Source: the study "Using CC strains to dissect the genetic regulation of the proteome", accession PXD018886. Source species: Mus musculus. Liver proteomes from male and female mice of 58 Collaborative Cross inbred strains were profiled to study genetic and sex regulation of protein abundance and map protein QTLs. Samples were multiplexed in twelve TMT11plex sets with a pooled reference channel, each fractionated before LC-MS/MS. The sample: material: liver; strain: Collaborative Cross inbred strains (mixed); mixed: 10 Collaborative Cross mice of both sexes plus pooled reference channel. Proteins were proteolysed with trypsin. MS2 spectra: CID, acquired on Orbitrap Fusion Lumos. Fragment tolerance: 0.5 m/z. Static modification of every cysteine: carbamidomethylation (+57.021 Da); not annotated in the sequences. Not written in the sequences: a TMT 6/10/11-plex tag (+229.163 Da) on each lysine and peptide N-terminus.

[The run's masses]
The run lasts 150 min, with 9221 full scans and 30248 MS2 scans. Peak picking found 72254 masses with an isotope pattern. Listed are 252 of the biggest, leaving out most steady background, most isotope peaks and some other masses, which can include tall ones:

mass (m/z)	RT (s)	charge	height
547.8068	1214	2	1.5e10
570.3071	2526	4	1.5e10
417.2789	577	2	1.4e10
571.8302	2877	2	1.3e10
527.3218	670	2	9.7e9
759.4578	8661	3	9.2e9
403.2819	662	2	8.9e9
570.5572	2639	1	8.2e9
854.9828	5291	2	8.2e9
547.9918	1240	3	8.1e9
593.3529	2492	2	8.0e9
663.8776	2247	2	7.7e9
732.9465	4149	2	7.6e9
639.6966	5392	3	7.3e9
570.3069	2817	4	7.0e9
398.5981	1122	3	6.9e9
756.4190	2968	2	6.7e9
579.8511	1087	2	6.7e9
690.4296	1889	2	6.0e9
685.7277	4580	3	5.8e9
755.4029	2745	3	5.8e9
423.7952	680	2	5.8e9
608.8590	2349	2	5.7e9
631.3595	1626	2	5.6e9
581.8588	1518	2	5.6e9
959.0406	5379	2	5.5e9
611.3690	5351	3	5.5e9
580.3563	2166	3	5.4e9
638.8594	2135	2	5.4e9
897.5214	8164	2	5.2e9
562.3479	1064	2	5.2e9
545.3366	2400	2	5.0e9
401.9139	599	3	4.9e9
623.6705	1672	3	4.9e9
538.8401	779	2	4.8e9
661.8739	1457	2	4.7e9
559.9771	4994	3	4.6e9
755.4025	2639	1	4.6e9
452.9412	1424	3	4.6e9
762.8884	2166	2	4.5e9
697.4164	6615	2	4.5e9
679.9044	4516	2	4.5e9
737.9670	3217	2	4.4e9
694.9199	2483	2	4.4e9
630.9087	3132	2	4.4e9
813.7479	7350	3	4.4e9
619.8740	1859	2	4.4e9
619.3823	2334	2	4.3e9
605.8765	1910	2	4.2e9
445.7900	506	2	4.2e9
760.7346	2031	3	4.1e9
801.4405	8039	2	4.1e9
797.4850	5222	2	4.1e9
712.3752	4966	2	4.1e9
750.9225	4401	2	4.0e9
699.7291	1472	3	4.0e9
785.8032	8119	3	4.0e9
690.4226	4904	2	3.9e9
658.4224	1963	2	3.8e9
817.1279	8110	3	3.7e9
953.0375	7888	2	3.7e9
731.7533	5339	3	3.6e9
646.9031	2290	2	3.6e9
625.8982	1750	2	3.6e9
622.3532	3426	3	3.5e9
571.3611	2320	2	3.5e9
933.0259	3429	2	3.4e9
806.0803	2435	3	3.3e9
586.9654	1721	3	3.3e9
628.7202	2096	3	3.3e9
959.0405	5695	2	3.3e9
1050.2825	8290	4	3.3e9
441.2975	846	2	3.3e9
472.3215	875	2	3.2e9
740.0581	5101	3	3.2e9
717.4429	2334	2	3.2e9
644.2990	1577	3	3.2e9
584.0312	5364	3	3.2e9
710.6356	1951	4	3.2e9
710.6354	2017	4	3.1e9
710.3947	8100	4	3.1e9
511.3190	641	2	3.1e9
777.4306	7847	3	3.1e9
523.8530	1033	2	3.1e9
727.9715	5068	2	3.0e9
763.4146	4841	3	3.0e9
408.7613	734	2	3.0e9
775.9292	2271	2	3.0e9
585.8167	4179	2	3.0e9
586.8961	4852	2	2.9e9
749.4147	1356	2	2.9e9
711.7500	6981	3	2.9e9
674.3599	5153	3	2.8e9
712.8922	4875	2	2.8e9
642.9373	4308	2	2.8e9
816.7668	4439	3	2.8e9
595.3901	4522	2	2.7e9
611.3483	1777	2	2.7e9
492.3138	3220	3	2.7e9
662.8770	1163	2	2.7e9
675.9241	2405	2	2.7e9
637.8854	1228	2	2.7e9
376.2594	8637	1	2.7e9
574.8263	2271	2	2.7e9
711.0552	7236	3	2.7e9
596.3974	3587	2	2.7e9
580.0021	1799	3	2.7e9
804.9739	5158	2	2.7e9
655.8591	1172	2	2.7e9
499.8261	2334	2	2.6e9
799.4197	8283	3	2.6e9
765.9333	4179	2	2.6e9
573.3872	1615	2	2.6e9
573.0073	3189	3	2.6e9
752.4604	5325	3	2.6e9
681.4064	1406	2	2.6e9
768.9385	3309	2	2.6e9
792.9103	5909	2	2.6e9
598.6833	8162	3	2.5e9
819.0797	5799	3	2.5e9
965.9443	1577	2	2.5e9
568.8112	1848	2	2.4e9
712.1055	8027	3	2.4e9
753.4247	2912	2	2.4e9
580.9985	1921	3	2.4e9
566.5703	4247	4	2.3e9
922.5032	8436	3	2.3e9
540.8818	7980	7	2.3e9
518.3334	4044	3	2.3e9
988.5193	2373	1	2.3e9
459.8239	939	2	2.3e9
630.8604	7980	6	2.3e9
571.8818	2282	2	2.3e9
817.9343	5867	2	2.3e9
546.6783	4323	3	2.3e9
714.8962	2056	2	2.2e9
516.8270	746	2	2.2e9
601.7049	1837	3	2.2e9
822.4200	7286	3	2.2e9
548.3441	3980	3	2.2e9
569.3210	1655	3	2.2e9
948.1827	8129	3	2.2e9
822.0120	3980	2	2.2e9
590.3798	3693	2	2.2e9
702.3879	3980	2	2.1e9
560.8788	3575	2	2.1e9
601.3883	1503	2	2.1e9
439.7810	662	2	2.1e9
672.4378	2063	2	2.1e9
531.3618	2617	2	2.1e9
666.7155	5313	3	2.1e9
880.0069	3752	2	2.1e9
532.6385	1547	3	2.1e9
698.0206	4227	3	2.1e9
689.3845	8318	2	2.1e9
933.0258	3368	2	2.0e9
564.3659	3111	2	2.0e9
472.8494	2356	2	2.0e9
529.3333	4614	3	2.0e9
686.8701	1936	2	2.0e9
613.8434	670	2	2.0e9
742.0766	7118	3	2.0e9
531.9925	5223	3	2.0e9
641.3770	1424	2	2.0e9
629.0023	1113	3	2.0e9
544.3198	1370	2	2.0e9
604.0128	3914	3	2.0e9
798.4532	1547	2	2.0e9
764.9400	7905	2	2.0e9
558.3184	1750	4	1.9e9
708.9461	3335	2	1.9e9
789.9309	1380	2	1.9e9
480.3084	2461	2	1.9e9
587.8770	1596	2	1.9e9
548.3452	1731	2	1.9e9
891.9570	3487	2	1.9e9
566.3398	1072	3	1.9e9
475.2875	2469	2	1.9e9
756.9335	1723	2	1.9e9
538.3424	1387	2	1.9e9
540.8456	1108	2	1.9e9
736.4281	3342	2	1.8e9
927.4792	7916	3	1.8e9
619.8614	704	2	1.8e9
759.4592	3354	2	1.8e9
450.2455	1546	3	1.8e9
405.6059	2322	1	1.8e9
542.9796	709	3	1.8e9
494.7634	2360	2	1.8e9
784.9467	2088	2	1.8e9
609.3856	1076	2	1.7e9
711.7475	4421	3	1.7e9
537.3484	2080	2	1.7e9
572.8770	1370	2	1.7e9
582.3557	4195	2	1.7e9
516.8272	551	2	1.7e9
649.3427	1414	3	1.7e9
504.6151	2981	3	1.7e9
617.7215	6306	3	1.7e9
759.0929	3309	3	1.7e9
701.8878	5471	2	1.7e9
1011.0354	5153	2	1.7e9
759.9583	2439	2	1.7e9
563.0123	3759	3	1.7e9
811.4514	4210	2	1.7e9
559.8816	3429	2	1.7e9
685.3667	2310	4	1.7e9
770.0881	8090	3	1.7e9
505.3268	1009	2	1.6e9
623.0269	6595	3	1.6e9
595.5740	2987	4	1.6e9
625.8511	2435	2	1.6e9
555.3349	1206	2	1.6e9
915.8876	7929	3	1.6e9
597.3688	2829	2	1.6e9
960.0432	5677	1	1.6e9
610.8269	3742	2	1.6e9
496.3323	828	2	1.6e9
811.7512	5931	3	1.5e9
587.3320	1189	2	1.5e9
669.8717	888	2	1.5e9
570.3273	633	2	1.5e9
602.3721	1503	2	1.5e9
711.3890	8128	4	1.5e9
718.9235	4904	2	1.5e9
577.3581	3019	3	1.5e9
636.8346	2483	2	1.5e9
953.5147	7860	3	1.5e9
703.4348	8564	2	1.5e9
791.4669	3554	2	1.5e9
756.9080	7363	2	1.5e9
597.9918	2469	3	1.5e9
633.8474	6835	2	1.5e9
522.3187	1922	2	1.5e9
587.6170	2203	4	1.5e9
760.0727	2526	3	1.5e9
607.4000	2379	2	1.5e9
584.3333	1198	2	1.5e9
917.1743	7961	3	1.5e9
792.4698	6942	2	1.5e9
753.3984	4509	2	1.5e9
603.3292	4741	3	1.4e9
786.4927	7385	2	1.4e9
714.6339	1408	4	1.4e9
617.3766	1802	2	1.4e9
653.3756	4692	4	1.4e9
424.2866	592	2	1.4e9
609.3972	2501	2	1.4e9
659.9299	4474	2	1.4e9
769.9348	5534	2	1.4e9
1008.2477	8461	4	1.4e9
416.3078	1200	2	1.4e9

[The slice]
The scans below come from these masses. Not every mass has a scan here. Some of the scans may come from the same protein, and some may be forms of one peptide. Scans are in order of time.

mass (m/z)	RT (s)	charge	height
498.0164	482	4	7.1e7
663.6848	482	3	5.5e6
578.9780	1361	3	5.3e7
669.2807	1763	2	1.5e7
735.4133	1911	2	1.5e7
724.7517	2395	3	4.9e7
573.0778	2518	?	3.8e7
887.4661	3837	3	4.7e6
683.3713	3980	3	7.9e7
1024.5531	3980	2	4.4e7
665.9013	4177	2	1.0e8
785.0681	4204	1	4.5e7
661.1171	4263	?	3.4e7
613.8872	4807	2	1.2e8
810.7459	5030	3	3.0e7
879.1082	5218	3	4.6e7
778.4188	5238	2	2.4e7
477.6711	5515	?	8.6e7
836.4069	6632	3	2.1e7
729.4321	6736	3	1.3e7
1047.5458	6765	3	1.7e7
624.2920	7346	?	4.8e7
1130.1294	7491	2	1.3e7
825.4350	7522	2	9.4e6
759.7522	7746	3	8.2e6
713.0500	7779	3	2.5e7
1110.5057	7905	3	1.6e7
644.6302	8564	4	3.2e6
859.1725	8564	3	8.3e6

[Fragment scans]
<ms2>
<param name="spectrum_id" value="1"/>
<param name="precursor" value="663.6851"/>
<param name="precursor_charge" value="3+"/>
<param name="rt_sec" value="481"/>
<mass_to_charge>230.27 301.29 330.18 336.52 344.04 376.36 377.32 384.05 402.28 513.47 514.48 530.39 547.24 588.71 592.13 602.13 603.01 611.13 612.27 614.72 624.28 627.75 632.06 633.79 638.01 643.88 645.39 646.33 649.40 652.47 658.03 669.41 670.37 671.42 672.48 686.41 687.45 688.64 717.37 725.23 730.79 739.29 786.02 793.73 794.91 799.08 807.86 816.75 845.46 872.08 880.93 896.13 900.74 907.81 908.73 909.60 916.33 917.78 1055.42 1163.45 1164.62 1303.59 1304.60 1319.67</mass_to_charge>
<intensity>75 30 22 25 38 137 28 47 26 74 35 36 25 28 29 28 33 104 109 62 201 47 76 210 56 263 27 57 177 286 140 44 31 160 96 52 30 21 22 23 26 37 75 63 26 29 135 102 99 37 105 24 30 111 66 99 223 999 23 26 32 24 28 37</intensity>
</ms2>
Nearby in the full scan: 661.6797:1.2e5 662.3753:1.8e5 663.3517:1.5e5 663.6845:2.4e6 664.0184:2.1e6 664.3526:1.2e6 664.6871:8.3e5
Rank 1: ATQRPPYCDGTHK (almost certain, 99%)
Source protein: CDGSH iron-sulfur domain-containing protein 3, mitochondrial (Cisd3, B1AR13)
What each peak is: 301.29 -> b(1); 376.36 -> y(1); 377.32 -> y(1) isotope; 402.28 -> b(2); 530.39 -> b(3); 652.47 -> y(9)++; 658.03 -> prec-H2O+++; 669.41 -> b(4)-NH3; 671.42 -> y(4); 686.41 -> b(4); 687.45 -> b(4) isotope; 807.86 -> b(12)++; 1303.59 -> y(9)

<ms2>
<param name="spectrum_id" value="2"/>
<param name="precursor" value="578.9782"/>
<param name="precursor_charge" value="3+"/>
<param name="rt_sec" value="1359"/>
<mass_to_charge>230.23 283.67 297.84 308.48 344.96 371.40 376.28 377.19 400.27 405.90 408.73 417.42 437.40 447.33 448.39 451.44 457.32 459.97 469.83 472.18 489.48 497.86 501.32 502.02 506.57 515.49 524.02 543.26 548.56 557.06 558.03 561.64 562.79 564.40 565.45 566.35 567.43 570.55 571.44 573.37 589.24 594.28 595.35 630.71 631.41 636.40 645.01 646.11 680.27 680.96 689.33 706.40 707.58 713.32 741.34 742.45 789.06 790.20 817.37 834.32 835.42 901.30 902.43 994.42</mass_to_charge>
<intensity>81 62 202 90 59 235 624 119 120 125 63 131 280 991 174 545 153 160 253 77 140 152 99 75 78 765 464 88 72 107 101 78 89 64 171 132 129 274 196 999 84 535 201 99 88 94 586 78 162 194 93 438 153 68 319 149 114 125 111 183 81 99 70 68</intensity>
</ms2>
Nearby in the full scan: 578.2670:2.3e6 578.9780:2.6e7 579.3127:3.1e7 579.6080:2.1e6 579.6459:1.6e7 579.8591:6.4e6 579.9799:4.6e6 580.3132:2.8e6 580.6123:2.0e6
Rank 1: GIGHFCQQMAK (almost certain, 99%)
Source protein: Serine dehydratase-like (Sdsl, Q8R238)
What each peak is: 297.84 -> b(4)++; 371.40 -> b(5)++; 376.28 -> y(1); 377.19 -> y(1) isotope; 400.27 -> b(2); 408.73 -> y(5)-H2O++; 447.33 -> y(2); 448.39 -> y(2) isotope; 451.44 -> b(6)++; 457.32 -> b(3); 497.86 -> y(6)++; 515.49 -> b(7)++; 594.28 -> b(4); 595.35 -> b(4) isotope; 645.01 -> b(9)++; 680.27 -> b(10)++; 689.33 -> y(4)-NH3; 706.40 -> y(4); 707.58 -> y(4) isotope; 741.34 -> b(5); 742.45 -> b(5) isotope; 834.32 -> y(5); 835.42 -> y(5) isotope; 994.42 -> y(6)

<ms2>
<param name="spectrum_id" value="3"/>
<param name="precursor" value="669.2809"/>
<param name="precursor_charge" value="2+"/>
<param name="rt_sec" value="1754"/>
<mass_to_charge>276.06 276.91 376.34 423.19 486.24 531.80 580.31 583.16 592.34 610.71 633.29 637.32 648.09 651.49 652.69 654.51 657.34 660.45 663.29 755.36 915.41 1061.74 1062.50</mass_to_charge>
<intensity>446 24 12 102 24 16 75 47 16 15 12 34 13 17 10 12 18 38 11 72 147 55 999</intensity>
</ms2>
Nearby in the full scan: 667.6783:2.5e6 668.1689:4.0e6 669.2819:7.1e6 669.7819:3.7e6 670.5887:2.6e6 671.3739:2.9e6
Rank 1: CTTYCFPC (almost certain, 99%)
Source protein: SEC24 homolog D, COPII coat complex component (Sec24d, Q6NXL1)
What each peak is: 276.06 -> y(2); 423.19 -> y(3); 583.16 -> y(4); 592.34 -> b(3); 660.45 -> prec-H2O++; 755.36 -> b(4); 915.41 -> b(5); 1062.50 -> b(6)

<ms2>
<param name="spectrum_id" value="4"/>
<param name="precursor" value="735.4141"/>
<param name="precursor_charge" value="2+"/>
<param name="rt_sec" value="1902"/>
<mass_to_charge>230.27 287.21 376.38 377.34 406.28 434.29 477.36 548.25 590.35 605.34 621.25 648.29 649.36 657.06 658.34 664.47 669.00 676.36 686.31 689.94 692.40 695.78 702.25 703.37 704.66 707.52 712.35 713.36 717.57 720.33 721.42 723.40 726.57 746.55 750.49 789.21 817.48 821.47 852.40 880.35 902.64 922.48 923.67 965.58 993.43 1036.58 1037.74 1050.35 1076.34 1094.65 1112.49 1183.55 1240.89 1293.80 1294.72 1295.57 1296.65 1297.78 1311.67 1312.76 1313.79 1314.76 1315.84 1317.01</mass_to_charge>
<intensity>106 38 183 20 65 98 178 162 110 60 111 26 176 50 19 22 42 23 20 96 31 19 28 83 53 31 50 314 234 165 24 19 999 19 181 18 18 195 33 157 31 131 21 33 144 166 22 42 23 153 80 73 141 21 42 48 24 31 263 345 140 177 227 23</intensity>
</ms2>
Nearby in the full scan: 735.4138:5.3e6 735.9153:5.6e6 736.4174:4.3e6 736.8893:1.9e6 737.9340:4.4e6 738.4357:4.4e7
Rank 1: GFNTACLTK (almost certain, 99%)
Source protein: Succinate dehydrogenase [ubiquinone] flavoprotein subunit, mitochondrial (Sdha, Q8K2B3)
What each peak is: 287.21 -> b(1); 376.38 -> y(1); 377.34 -> y(1) isotope; 406.28 -> a(2); 434.29 -> b(2); 477.36 -> y(2); 548.25 -> b(3); 590.35 -> y(3); 649.36 -> b(4); 692.40 -> a(5); 702.25 -> b(5)-H2O; 703.37 -> b(5)-NH3; 720.33 -> b(5); 721.42 -> b(5) isotope; 726.57 -> prec-H2O++; 750.49 -> y(4); 821.47 -> y(5); 852.40 -> a(6); 880.35 -> b(6); 922.48 -> y(6); 923.67 -> y(6) isotope; 965.58 -> a(7); 993.43 -> b(7); 1036.58 -> y(7); 1037.74 -> y(7) isotope; 1094.65 -> b(8); 1183.55 -> y(8)

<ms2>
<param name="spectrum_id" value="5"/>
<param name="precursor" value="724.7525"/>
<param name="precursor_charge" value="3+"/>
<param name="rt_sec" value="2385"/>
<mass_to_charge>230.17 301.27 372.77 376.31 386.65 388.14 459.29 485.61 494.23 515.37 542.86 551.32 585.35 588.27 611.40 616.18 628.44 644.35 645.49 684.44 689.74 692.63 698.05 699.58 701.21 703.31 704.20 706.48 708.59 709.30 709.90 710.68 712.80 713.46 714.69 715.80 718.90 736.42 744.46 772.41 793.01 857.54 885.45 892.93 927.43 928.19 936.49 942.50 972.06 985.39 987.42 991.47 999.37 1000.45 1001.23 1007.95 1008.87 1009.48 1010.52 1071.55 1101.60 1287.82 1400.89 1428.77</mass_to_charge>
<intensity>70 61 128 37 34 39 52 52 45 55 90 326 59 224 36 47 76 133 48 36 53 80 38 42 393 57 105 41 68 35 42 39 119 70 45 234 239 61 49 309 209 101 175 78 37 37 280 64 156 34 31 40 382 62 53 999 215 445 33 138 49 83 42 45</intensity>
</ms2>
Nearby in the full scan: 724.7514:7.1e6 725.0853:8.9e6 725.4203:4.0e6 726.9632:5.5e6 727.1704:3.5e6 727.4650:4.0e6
Rank 1: TQELLAEVQGLGDGKR (highly likely, 85%)
Source protein: Pleckstrin homology domain-containing family O member 1 (Plekho1, Q9JIY0)
What each peak is: 459.29 -> b(2); 515.37 -> y(2)-NH3; 588.27 -> b(3); 644.35 -> y(10)++; 701.21 -> b(4); 704.20 -> y(4); 706.48 -> b(11)++; 718.90 -> prec-H2O+++; 736.42 -> y(12)++; 744.46 -> y(5)-NH3; 793.01 -> y(13)++; 857.54 -> y(14)++ or y(6)-NH3; 885.45 -> b(6); 999.37 -> b(15)++; 1287.82 -> y(10)

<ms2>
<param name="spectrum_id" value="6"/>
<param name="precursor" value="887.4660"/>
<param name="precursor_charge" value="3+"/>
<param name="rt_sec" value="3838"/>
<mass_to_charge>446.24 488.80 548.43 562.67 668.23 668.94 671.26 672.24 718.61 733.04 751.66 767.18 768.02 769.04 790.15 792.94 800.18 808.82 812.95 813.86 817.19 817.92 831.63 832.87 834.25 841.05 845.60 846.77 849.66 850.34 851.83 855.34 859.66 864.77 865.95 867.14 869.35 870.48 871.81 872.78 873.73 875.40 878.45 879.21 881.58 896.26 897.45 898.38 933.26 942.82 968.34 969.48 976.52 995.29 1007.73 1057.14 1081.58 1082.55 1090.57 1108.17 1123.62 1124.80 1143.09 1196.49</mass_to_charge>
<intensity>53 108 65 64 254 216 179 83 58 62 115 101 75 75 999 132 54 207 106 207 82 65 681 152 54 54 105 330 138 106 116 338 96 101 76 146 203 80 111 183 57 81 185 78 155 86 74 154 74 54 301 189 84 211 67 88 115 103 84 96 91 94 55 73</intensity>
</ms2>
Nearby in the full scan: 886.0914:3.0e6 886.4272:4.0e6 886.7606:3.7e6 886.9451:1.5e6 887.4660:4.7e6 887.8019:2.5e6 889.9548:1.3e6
Rank 1: KMEEFPDQDISPLPQPSSR at M+1 (almost certain, 98%)
Source protein: NFATC2-interacting protein (Nfatc2ip, O09130)
What each peak is: 446.24 -> y(4); 488.80 -> b(4)++; 668.23 -> b(7)++; 671.26 -> y(6); 672.24 -> y(6) isotope; 718.61 -> b(2); 790.15 -> b(9)++; 846.77 -> b(10)++; 968.34 -> y(9); 969.48 -> y(9) isotope; 976.52 -> b(4); 995.29 -> b(13)++; 1081.58 -> y(10); 1123.62 -> b(5); 1196.49 -> y(11)

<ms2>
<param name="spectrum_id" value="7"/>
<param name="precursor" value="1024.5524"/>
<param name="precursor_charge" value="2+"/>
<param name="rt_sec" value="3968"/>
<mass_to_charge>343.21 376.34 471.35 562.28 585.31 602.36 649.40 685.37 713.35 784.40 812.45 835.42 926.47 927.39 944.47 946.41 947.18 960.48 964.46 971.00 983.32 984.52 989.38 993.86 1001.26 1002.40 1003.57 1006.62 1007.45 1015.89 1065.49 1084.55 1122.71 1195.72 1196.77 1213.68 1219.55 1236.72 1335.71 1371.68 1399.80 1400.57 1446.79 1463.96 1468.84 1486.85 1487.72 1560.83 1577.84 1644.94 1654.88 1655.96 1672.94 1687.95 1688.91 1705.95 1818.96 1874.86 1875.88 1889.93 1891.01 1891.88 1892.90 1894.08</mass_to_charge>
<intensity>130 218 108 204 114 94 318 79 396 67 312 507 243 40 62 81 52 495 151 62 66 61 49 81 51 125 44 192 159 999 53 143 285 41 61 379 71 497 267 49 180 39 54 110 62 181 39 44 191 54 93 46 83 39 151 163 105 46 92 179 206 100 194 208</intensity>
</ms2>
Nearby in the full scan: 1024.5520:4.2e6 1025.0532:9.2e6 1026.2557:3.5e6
Rank 1: LQNQVNGTEWSWK (almost certain, 99%)
Source protein: Exportin-1 (Xpo1, Q6P5F9)
What each peak is: 343.21 -> b(1); 376.34 -> y(1); 471.35 -> b(2); 562.28 -> y(2); 585.31 -> b(3); 649.40 -> y(3); 685.37 -> a(4); 713.35 -> b(4); 784.40 -> a(5); 812.45 -> b(5); 835.42 -> y(4); 926.47 -> b(6); 927.39 -> b(6) isotope; 946.41 -> y(5)-H2O; 964.46 -> y(5); 1015.89 -> prec-H2O++; 1065.49 -> y(6); 1084.55 -> b(8); 1122.71 -> y(7); 1195.72 -> b(9)-H2O; 1196.77 -> b(9)-NH3; 1213.68 -> b(9); 1219.55 -> y(8)-NH3; 1236.72 -> y(8); 1335.71 -> y(9); 1371.68 -> a(10); 1399.80 -> b(10); 1446.79 -> y(10)-NH3; 1463.96 -> y(10); 1468.84 -> b(11)-H2O; 1486.85 -> b(11); 1487.72 -> b(11) isotope; 1560.83 -> y(11)-NH3; 1577.84 -> y(11); 1644.94 -> a(12); 1654.88 -> b(12)-H2O; 1672.94 -> b(12); 1687.95 -> y(12)-H2O; 1688.91 -> y(12)-NH3; 1705.95 -> y(12)

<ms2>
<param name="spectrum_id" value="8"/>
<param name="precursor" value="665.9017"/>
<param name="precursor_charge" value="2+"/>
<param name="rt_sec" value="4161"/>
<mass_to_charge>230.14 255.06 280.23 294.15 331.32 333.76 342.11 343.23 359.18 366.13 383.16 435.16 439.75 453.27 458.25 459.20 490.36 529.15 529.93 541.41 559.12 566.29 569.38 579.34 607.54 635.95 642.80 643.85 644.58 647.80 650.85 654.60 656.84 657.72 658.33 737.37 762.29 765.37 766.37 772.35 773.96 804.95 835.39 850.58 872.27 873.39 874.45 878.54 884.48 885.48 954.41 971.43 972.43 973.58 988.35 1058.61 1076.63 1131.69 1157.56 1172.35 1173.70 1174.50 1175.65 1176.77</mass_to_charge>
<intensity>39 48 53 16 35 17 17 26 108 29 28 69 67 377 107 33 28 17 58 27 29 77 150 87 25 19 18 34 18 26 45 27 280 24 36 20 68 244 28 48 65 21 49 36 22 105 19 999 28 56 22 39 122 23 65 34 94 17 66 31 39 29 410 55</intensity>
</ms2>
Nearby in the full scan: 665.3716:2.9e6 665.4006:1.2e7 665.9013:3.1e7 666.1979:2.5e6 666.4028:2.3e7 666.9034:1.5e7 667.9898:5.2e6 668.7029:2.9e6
Rank 1: EPIPVLPTVH (almost certain, 99%)
Source protein: Succinate dehydrogenase [ubiquinone] flavoprotein subunit, mitochondrial (Sdha, Q8K2B3)
What each peak is: 255.06 -> y(2); 331.32 -> a(1); 359.18 -> b(1); 435.16 -> y(4)-H2O; 453.27 -> y(4); 541.41 -> a(3); 566.29 -> y(5); 569.38 -> b(3); 656.84 -> prec-H2O++; 765.37 -> b(5); 766.37 -> b(5) isotope; 878.54 -> b(6); 972.43 -> y(9); 973.58 -> y(9) isotope; 1058.61 -> b(8)-H2O; 1076.63 -> b(8); 1175.65 -> b(9); 1176.77 -> b(9) isotope

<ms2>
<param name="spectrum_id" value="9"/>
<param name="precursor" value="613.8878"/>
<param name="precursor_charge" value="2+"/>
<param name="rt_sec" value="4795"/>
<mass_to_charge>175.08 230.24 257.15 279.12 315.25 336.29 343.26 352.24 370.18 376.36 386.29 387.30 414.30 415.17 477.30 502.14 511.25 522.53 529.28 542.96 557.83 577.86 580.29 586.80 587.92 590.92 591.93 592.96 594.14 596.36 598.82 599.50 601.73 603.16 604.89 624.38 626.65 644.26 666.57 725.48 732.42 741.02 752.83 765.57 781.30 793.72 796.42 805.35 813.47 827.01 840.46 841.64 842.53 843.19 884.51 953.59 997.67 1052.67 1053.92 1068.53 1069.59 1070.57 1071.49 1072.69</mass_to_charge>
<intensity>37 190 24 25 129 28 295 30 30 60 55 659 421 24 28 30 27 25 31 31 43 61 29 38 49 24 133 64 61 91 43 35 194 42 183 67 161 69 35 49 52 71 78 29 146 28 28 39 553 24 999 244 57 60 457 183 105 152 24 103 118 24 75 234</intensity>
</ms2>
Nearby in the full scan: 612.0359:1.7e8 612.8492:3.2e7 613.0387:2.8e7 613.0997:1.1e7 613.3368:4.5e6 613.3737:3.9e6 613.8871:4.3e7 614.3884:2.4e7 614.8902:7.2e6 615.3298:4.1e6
Rank 1: LAPITDLVR (almost certain, 99%)
Source protein: Complement component C6 (C6, E9Q6D8)
What each peak is: 175.08 -> y(1); 257.15 -> y(2)-NH3; 315.25 -> a(1); 343.26 -> b(1); 370.18 -> y(3)-NH3; 386.29 -> a(2); 387.30 -> y(3); 414.30 -> b(2); 415.17 -> b(2) isotope; 511.25 -> b(3); 604.89 -> prec-H2O++; 624.38 -> b(4); 725.48 -> b(5); 796.42 -> y(7)-NH3; 813.47 -> y(7); 840.46 -> b(6); 841.64 -> b(6) isotope; 884.51 -> y(8); 953.59 -> b(7); 1052.67 -> b(8)

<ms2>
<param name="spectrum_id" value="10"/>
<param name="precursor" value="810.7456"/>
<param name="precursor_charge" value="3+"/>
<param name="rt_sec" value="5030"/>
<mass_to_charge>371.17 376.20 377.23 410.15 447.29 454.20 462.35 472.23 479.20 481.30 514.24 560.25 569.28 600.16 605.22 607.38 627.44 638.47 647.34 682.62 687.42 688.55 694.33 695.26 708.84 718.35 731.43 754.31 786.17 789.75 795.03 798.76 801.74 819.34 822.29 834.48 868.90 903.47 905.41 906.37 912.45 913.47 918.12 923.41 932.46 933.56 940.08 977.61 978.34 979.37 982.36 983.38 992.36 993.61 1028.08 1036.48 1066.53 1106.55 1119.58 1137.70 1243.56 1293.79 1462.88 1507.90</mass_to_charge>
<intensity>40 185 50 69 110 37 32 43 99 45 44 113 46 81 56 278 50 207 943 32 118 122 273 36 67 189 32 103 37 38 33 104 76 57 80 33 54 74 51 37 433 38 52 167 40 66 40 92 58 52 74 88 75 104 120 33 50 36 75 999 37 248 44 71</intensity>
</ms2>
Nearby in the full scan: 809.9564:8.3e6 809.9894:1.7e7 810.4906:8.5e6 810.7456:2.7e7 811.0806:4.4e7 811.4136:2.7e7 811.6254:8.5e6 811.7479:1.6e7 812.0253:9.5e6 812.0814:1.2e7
Rank 1: DFLLTCSAPCITQSCAK (almost certain, 99%)
Source protein: Calcium/manganese antiporter SLC30A10 (Slc30a10, Q3UVU3)
What each peak is: 376.20 -> y(1); 377.23 -> y(1) isotope; 447.29 -> y(2); 462.35 -> y(6)++; 560.25 -> b(8)-H2O++; 569.28 -> b(8)++; 605.22 -> b(3); 607.38 -> y(3); 638.47 -> y(9)-H2O++; 647.34 -> y(9)++; 694.33 -> y(4); 695.26 -> y(4) isotope; 718.35 -> b(4); 754.31 -> b(11)++; 819.34 -> b(5); 822.29 -> y(5); 868.90 -> b(13)++; 903.47 -> b(14)-H2O++; 905.41 -> y(6)-H2O; 912.45 -> b(14)++; 923.41 -> y(6); 983.38 -> b(15)-H2O++; 992.36 -> b(15)++; 1028.08 -> b(16)++; 1036.48 -> y(7); 1066.53 -> b(7); 1119.58 -> b(8)-H2O; 1137.70 -> b(8); 1293.79 -> y(9)

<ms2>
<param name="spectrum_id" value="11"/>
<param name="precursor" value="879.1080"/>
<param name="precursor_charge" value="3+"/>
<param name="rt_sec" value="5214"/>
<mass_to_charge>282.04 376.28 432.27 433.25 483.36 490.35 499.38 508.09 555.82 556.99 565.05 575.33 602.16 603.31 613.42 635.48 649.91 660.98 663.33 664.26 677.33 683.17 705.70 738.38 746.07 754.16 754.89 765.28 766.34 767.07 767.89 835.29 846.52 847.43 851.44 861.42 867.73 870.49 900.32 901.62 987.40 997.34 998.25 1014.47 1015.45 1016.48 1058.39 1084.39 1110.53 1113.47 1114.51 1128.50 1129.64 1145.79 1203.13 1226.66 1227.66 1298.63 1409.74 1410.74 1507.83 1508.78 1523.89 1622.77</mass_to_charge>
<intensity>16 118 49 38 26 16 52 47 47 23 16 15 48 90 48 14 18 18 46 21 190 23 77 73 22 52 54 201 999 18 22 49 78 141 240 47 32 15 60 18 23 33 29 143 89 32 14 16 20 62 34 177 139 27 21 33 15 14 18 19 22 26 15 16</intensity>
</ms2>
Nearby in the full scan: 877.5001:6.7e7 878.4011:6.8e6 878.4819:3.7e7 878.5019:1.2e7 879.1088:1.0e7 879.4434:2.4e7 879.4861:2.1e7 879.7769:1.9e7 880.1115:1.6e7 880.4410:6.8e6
Rank 1: LCCPPGTLPLALVNGCAEHNGR (almost certain, 99%)
Source protein: Calcium/manganese antiporter SLC30A10 (Slc30a10, Q3UVU3)
What each peak is: 663.33 -> b(3); 664.26 -> b(3) isotope; 683.17 -> y(6); 765.28 -> y(21)+++; 861.42 -> y(16)++; 900.32 -> y(8); 1014.47 -> y(9); 1113.47 -> y(10); 1114.51 -> y(10) isotope; 1128.50 -> b(8); 1129.64 -> b(8) isotope; 1145.79 -> b(19)++; 1226.66 -> y(11); 1227.66 -> y(11) isotope; 1409.74 -> b(11); 1410.74 -> y(13); 1507.83 -> y(14); 1508.78 -> y(14) isotope

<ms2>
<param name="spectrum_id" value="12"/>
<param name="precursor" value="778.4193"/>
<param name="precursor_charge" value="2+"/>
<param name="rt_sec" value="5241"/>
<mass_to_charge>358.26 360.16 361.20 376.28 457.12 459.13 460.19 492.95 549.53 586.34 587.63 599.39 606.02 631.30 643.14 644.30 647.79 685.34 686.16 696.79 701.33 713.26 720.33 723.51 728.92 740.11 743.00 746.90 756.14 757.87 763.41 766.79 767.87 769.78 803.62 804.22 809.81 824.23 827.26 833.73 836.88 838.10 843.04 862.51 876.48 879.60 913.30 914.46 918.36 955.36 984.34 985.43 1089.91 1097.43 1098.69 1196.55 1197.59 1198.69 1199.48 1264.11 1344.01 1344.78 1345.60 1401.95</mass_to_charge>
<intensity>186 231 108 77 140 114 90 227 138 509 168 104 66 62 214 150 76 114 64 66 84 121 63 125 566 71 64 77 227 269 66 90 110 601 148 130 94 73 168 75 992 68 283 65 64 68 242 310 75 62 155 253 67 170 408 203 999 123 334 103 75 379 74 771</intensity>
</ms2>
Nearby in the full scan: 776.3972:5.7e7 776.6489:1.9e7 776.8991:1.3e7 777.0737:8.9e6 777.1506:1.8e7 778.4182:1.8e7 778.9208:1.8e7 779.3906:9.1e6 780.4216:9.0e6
Rank 1: QPTELDALVFGH (almost certain, 99%)
Source protein: Metaxin-2 (Mtx2, O88441)
What each peak is: 360.16 -> y(3); 459.13 -> y(4); 643.14 -> y(6); 685.34 -> b(4); 686.16 -> b(4) isotope; 740.11 -> y(7)-H2O; 913.30 -> b(6); 984.34 -> b(7); 1097.43 -> b(8); 1196.55 -> b(9)

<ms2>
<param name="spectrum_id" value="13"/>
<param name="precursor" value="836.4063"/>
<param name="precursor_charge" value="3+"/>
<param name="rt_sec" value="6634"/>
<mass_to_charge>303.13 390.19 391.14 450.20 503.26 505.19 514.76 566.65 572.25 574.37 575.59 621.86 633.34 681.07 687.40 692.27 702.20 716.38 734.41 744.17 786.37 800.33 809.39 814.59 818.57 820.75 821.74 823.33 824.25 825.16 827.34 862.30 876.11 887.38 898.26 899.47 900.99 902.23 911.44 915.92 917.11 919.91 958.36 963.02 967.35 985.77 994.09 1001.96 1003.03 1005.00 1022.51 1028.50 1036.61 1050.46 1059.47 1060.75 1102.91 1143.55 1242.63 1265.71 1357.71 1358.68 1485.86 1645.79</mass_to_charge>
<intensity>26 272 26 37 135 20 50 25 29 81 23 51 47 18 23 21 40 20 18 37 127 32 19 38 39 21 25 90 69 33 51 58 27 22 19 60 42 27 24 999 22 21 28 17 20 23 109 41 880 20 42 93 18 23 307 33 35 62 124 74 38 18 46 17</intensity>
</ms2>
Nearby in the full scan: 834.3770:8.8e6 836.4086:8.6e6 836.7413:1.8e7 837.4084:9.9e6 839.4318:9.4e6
Rank 1: TLDQVLEDVDQCCQALSQR (almost certain, 99%)
Source protein: Metaxin-2 (Mtx2, O88441)
What each peak is: 303.13 -> y(2); 390.19 -> y(3); 391.14 -> y(3) isotope; 503.26 -> y(4); 574.37 -> y(5); 621.86 -> b(9)++; 633.34 -> y(10)++; 687.40 -> b(4); 702.20 -> y(6); 786.37 -> b(5); 823.33 -> b(12)++; 862.30 -> y(7); 899.47 -> b(6); 958.36 -> b(14)-H2O++; 967.35 -> b(14)++; 994.09 -> b(15)-H2O++; 1003.03 -> b(15)++; 1022.51 -> y(8); 1028.50 -> b(7); 1050.46 -> b(16)-H2O++; 1059.47 -> b(16)++; 1102.91 -> b(17)++; 1143.55 -> b(8); 1242.63 -> b(9); 1357.71 -> b(10); 1358.68 -> b(10) isotope; 1485.86 -> b(11); 1645.79 -> b(12)

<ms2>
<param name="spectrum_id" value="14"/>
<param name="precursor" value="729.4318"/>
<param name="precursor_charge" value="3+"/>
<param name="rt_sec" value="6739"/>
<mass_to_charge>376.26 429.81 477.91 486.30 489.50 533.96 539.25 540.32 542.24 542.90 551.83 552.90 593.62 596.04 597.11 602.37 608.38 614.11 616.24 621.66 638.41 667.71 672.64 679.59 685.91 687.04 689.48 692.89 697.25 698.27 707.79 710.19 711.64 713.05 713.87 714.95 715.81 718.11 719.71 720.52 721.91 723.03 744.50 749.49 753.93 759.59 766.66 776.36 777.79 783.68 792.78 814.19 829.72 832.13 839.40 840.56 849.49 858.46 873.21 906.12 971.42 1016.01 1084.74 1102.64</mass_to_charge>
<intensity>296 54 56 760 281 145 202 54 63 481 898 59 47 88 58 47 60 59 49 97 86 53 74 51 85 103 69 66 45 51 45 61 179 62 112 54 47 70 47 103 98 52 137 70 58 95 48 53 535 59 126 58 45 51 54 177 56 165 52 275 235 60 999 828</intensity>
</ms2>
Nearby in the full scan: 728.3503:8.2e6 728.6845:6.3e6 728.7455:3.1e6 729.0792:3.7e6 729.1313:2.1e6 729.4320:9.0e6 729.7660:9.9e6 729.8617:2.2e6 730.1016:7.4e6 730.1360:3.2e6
Rank 1: VQSSLNLIPDNSSLLK (almost certain, 99%)
Source protein: NFATC2-interacting protein (Nfatc2ip, O09130)
What each peak is: 376.26 -> y(1); 486.30 -> b(7)++; 489.50 -> y(2); 533.96 -> b(8)-H2O++; 542.90 -> b(8)++; 551.83 -> y(8)++; 602.37 -> y(3); 608.38 -> y(9)++; 689.48 -> y(4); 721.91 -> y(11)++; 744.50 -> b(5); 749.49 -> b(12)++; 759.59 -> y(5)-NH3; 792.78 -> b(13)++; 840.56 -> b(14)-H2O++ or b(6)-H2O; 849.49 -> b(14)++; 858.46 -> b(6); 906.12 -> b(15)++; 1084.74 -> b(8); 1102.64 -> y(8)

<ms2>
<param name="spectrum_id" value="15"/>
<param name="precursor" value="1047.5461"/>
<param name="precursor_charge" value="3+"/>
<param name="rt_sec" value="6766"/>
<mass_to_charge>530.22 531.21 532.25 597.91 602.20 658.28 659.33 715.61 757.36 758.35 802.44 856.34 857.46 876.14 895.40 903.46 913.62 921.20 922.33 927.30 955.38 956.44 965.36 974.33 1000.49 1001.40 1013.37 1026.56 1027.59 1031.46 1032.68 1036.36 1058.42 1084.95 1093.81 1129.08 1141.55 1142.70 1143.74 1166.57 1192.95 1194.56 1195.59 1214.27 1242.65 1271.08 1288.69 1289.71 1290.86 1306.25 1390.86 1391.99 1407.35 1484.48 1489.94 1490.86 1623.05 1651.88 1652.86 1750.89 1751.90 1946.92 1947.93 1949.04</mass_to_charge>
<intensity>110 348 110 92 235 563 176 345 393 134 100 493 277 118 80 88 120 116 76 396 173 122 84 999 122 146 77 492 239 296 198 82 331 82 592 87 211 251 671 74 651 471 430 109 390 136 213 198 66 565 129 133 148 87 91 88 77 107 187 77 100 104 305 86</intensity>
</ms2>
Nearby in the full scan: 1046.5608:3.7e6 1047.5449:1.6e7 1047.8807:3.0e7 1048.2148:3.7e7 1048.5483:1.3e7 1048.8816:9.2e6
Rank 1: VSDAISTQYPVVD(-h2o)HEFDAVVVGAGGAGLR (about even, 55%); or VSDAISTQYPVVDHE(-h2o)FDAVVVGAGGAGLR (less likely, 30%)
Same sequence; the site is what is uncertain.
Source protein: Succinate dehydrogenase [ubiquinone] flavoprotein subunit, mitochondrial (Sdha, Q8K2B3)
What each peak is (best match): 530.22 -> y(6); 531.21 -> b(3); 532.25 -> b(3) isotope; 597.91 -> b(9)++; 602.20 -> b(4); 658.28 -> y(8); 659.33 -> y(8) isotope; 757.36 -> y(9); 758.35 -> y(9) isotope; 802.44 -> b(6); 856.34 -> y(10); 857.46 -> y(10) isotope; 876.14 -> y(18)++; 903.46 -> b(7); 927.30 -> b(15)++; 955.38 -> y(11); 956.44 -> y(11) isotope; 974.33 -> y(20)++; 1000.49 -> b(16)++; 1013.37 -> b(8)-H2O; 1026.56 -> y(12); 1027.59 -> y(12) isotope; 1031.46 -> b(8); 1058.42 -> b(17)++; 1084.95 -> b(18)-NH3++ or b(18)-H2O++; 1093.81 -> b(18)++; 1141.55 -> y(13); 1166.57 -> a(9); 1192.95 -> b(20)++; 1194.56 -> b(9); 1195.59 -> b(9) isotope; 1271.08 -> b(22)++; 1288.69 -> y(14); 1289.71 -> y(14) isotope; 1306.25 -> b(23)++; 1651.88 -> y(17); 1750.89 -> y(18); 1751.90 -> y(18) isotope; 1946.92 -> y(20)

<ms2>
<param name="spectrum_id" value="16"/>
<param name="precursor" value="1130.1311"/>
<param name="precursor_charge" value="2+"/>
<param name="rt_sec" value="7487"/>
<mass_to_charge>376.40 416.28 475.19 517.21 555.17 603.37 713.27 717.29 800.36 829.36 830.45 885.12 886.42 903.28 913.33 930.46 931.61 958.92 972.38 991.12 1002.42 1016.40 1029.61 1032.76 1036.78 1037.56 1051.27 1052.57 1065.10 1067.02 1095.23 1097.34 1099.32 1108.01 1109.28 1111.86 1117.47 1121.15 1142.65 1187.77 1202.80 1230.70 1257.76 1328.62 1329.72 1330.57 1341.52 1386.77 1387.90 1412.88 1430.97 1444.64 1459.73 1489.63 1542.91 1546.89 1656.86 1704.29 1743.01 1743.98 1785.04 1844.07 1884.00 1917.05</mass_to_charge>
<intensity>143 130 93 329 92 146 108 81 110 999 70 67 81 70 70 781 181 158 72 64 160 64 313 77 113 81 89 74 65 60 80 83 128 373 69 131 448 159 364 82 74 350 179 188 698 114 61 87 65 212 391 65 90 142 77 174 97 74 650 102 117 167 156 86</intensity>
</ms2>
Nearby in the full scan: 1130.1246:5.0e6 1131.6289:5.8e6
Rank 1: WTPVSMADLVTPEQVK (almost certain, 99%)
Source protein: Cyclin-G-associated kinase (Gak, Q99KY4)
What each peak is: 376.40 -> y(1); 416.28 -> b(1); 475.19 -> y(2); 517.21 -> b(2); 603.37 -> y(3); 713.27 -> b(4); 800.36 -> b(5); 829.36 -> y(5); 830.45 -> y(5) isotope; 930.46 -> y(6); 1002.42 -> b(7); 1029.61 -> y(7); 1117.47 -> b(8); 1121.15 -> prec-H2O++; 1142.65 -> y(8); 1202.80 -> a(9); 1230.70 -> b(9); 1257.76 -> y(9); 1328.62 -> y(10); 1329.72 -> b(10); 1330.57 -> b(10) isotope; 1412.88 -> b(11)-H2O; 1430.97 -> b(11); 1459.73 -> y(11); 1546.89 -> y(12); 1656.86 -> b(13); 1743.01 -> y(14); 1743.98 -> y(14) isotope; 1785.04 -> b(14); 1844.07 -> y(15); 1884.00 -> b(15)

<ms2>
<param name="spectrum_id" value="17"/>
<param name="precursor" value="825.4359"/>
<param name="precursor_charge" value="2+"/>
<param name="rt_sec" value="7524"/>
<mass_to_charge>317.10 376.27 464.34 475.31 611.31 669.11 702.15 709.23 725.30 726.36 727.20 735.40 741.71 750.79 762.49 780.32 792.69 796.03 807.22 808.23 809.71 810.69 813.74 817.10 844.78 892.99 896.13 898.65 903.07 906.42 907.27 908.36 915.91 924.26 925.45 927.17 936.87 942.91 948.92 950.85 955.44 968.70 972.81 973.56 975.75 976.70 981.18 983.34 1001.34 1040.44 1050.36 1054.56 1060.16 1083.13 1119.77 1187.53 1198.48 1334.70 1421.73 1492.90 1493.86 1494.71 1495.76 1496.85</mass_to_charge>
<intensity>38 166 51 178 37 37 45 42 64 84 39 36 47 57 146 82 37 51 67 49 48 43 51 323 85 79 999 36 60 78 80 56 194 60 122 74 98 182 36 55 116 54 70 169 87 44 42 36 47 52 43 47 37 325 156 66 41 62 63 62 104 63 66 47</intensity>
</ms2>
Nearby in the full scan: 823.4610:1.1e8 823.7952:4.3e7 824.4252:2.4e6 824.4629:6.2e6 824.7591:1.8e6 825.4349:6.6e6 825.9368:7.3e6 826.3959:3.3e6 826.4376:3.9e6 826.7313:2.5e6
Rank 1: SFFNAQFGSLFR (highly likely, 90%)
Source protein: 5'-nucleotidase domain-containing protein 3 (Nt5dc3, Q3UHB1)
What each peak is: 317.10 -> b(1); 464.34 -> b(2); 611.31 -> b(3); 725.30 -> b(4); 726.36 -> y(6); 727.20 -> y(6) isotope; 906.42 -> b(6)-H2O; 907.27 -> b(6)-NH3 or y(8)-H2O; 925.45 -> y(8); 1054.56 -> b(7)-NH3; 1198.48 -> b(9)-NH3

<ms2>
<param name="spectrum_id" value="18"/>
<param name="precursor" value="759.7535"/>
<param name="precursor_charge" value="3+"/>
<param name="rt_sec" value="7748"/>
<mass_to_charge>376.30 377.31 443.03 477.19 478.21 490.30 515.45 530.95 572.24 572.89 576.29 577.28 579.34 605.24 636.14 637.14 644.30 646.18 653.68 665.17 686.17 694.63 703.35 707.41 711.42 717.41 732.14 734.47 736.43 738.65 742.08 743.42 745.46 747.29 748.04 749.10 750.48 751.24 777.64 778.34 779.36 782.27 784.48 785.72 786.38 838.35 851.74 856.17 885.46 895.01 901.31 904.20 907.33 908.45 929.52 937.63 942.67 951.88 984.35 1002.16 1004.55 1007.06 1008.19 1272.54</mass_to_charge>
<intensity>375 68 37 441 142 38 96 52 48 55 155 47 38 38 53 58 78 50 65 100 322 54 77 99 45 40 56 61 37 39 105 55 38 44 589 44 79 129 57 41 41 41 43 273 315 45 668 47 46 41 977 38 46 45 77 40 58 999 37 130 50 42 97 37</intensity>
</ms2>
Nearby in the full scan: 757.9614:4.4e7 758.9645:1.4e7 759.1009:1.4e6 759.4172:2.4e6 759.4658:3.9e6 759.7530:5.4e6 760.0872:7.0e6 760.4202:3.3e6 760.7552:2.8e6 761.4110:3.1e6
Rank 1: DGLPTSELTQVEAMVTK (highly likely, 90%)
Source protein: Neuferricin (Cyb5d2, Q5SSH8)
What each peak is: 376.30 -> y(1); 377.31 -> y(1) isotope; 477.19 -> y(2); 478.21 -> y(2) isotope; 515.45 -> b(3); 576.29 -> y(3); 577.28 -> y(3) isotope; 686.17 -> b(11)++; 707.41 -> y(4); 750.48 -> b(12)++; 778.34 -> y(5); 786.38 -> b(13)++; 851.74 -> b(14)++; 901.31 -> b(15)++; 929.52 -> b(7); 951.88 -> b(16)++

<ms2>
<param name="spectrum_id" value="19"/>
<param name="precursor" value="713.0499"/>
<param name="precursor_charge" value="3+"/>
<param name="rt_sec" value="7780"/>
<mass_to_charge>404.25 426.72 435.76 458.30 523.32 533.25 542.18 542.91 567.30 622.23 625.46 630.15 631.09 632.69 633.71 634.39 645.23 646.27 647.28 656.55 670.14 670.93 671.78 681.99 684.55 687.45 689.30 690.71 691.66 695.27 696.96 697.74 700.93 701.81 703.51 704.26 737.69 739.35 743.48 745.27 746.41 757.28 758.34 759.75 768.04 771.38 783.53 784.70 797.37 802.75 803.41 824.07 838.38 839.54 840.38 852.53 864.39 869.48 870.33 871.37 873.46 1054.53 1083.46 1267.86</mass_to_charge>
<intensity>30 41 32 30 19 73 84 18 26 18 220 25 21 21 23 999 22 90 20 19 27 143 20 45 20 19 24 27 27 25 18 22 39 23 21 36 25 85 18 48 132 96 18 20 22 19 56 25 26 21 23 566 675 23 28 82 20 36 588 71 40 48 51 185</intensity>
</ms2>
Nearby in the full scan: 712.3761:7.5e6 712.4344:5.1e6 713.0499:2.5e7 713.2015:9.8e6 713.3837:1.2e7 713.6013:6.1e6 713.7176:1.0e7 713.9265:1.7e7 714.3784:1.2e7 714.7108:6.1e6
Rank 1: LDPDSIPSPIQVIENDR (almost certain, 99%)
Source protein: SEC24 homolog D, COPII coat complex component (Sec24d, Q6NXL1)
What each peak is: 404.25 -> y(3); 458.30 -> b(2); 542.18 -> y(9)++; 625.46 -> y(11)-H2O++; 634.39 -> y(11)++; 646.27 -> y(5); 647.28 -> y(5) isotope; 739.35 -> b(5)-H2O; 745.27 -> y(6); 746.41 -> b(12)++; 757.28 -> b(5); 758.34 -> b(5) isotope; 840.38 -> y(15)++; 852.53 -> b(6)-H2O; 870.33 -> b(6); 871.37 -> b(6) isotope; 873.46 -> y(7); 1054.53 -> b(8); 1083.46 -> y(9); 1267.86 -> y(11)

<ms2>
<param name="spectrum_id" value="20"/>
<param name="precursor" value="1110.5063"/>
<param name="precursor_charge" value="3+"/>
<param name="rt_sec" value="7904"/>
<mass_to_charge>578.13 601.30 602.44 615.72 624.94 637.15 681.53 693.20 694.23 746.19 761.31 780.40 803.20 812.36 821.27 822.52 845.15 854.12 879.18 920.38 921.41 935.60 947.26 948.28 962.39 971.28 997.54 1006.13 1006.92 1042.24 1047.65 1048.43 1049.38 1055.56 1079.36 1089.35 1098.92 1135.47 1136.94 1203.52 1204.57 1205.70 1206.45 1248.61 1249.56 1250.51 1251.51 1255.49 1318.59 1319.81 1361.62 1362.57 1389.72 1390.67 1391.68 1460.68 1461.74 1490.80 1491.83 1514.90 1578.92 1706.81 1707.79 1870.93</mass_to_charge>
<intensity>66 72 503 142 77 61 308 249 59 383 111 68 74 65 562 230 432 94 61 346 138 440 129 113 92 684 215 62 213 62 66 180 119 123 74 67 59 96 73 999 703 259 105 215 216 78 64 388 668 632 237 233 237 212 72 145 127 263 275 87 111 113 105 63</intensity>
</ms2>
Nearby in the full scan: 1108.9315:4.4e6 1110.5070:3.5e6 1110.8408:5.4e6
Rank 1: DAANCWTSLLESEYAADPWVQDQM(ox)QR (almost certain, 99%)
Source protein: NudC domain-containing protein 2 (Nudcd2, Q9CQ48)
What each peak is: 578.13 -> y(4); 601.30 -> b(4); 602.44 -> y(9)++; 624.94 -> b(9)++; 681.53 -> b(10)++; 693.20 -> y(5); 694.23 -> y(5) isotope; 761.31 -> b(5); 812.36 -> y(13)++; 821.27 -> y(6); 845.15 -> b(13)-H2O++; 854.12 -> b(13)++; 920.38 -> y(7); 921.41 -> y(7) isotope; 935.60 -> b(14)++; 947.26 -> b(6); 962.39 -> b(15)-H2O++ or b(15)-NH3++; 971.28 -> b(15)++; 997.54 -> b(16)-H2O++; 1006.92 -> b(16)++; 1048.43 -> b(7); 1049.38 -> b(7) isotope; 1135.47 -> b(8); 1203.52 -> y(9); 1204.57 -> y(9) isotope; 1248.61 -> b(9); 1255.49 -> b(20)++; 1318.59 -> y(10); 1361.62 -> b(10); 1362.57 -> b(10) isotope; 1389.72 -> y(11); 1390.67 -> y(11) isotope; 1460.68 -> y(12); 1461.74 -> y(12) isotope; 1490.80 -> b(11); 1491.83 -> b(11) isotope; 1706.81 -> b(13); 1707.79 -> b(13) isotope

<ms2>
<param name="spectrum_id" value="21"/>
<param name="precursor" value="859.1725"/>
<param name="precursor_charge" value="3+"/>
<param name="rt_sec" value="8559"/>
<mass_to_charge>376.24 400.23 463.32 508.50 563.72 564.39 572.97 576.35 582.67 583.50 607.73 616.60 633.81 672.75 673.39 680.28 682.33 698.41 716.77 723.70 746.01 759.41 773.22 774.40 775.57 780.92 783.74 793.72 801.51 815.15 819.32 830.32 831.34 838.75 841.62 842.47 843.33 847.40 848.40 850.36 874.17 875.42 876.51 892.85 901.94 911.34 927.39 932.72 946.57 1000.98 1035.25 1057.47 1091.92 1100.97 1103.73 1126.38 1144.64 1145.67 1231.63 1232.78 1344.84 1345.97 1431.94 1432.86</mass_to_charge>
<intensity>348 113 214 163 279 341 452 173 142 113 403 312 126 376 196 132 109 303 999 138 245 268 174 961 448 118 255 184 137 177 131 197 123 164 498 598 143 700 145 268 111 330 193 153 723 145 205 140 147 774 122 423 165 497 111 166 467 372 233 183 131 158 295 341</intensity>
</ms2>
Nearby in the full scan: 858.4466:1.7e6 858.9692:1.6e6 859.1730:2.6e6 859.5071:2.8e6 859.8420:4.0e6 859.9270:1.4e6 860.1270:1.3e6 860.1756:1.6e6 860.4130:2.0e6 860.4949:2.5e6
Rank 1: ILLLFGESELSPTATPSTLK (almost certain, 99%)
Source protein: NFATC2-interacting protein (Nfatc2ip, O09130)
What each peak is: 376.24 -> y(1); 572.97 -> y(9)++; 616.60 -> y(10)++; 672.75 -> y(11)++ or b(10)++; 682.33 -> b(4); 716.77 -> b(11)++; 774.40 -> y(5); 775.57 -> y(5) isotope; 780.92 -> y(13)++; 801.51 -> a(5); 874.17 -> y(15)++; 875.42 -> y(6); 876.51 -> y(6) isotope; 901.94 -> b(15)++; 946.57 -> y(7); 1035.25 -> b(18)-H2O++; 1100.97 -> b(19)++; 1144.64 -> y(9); 1145.67 -> y(9) isotope; 1231.63 -> y(10) or b(9); 1344.84 -> y(11) or b(10); 1431.94 -> b(11)

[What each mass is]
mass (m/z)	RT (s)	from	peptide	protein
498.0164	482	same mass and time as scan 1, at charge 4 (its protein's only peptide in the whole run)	ATQRPPYCDGTHK	Cisd3 (rests on one peptide)
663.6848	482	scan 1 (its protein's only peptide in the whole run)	ATQRPPYCDGTHK	Cisd3 (rests on one peptide)
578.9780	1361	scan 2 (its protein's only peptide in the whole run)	GIGHFCQQMAK	Sdsl (rests on one peptide)
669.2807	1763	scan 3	CTTYCFPC	Sec24d
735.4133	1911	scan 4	GFNTACLTK	Sdha
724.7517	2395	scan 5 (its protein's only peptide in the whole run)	TQELLAEVQGLGDGKR	Plekho1 (rests on one peptide)
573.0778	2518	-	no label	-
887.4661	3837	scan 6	KMEEFPDQDISPLPQPSSR at M+1	Nfatc2ip
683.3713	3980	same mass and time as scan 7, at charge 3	LQNQVNGTEWSWK	Xpo1
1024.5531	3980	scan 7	LQNQVNGTEWSWK	Xpo1
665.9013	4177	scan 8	EPIPVLPTVH	Sdha
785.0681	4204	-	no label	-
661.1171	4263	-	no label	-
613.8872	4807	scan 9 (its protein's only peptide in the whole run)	LAPITDLVR	C6 (rests on one peptide)
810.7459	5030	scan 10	DFLLTCSAPCITQSCAK	Slc30a10
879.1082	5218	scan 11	LCCPPGTLPLALVNGCAEHNGR	Slc30a10
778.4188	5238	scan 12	QPTELDALVFGH	Mtx2
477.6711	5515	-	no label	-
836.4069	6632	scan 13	TLDQVLEDVDQCCQALSQR	Mtx2
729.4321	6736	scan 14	VQSSLNLIPDNSSLLK	Nfatc2ip
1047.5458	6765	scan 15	VSDAISTQYPVVD(-h2o)HEFDAVVVGAGGAGLR (site uncertain)	Sdha
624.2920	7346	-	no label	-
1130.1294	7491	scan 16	WTPVSMADLVTPEQVK	Gak
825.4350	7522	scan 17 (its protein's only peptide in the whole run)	SFFNAQFGSLFR	Nt5dc3 (rests on one peptide)
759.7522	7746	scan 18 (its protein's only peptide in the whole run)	DGLPTSELTQVEAMVTK	Cyb5d2 (rests on one peptide)
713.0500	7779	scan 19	LDPDSIPSPIQVIENDR	Sec24d
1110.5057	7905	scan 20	DAANCWTSLLESEYAADPWVQDQM(ox)QR	Nudcd2
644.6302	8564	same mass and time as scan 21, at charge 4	ILLLFGESELSPTATPSTLK	Nfatc2ip
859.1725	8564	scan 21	ILLLFGESELSPTATPSTLK	Nfatc2ip

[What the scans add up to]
- Scans 3 and 19: 2 peptides of SEC24 homolog D, COPII coat complex component (Sec24d, Q6NXL1). These scans cover residues 259-275 and 314-321 of its 1032 residues.
- Scans 4, 8 and 15: 3 peptides of Succinate dehydrogenase [ubiquinone] flavoprotein subunit, mitochondrial (Sdha, Q8K2B3). These scans cover residues 47-75, 84-92 and 398-407 of its 664 residues.
- Scans 6, 14 and 21: 3 peptides of NFATC2-interacting protein (Nfatc2ip, O09130). These scans cover residues 121-136, 181-199 and 297-316 of its 412 residues.
- Scans 10 and 11: 2 peptides of Calcium/manganese antiporter SLC30A10 (Slc30a10, Q3UVU3). These scans cover residues 387-403 and 405-426 of its 470 residues.
- Scans 12 and 13: 2 peptides of Metaxin-2 (Mtx2, O88441). These scans cover residues 178-196 and 207-218 of its 263 residues.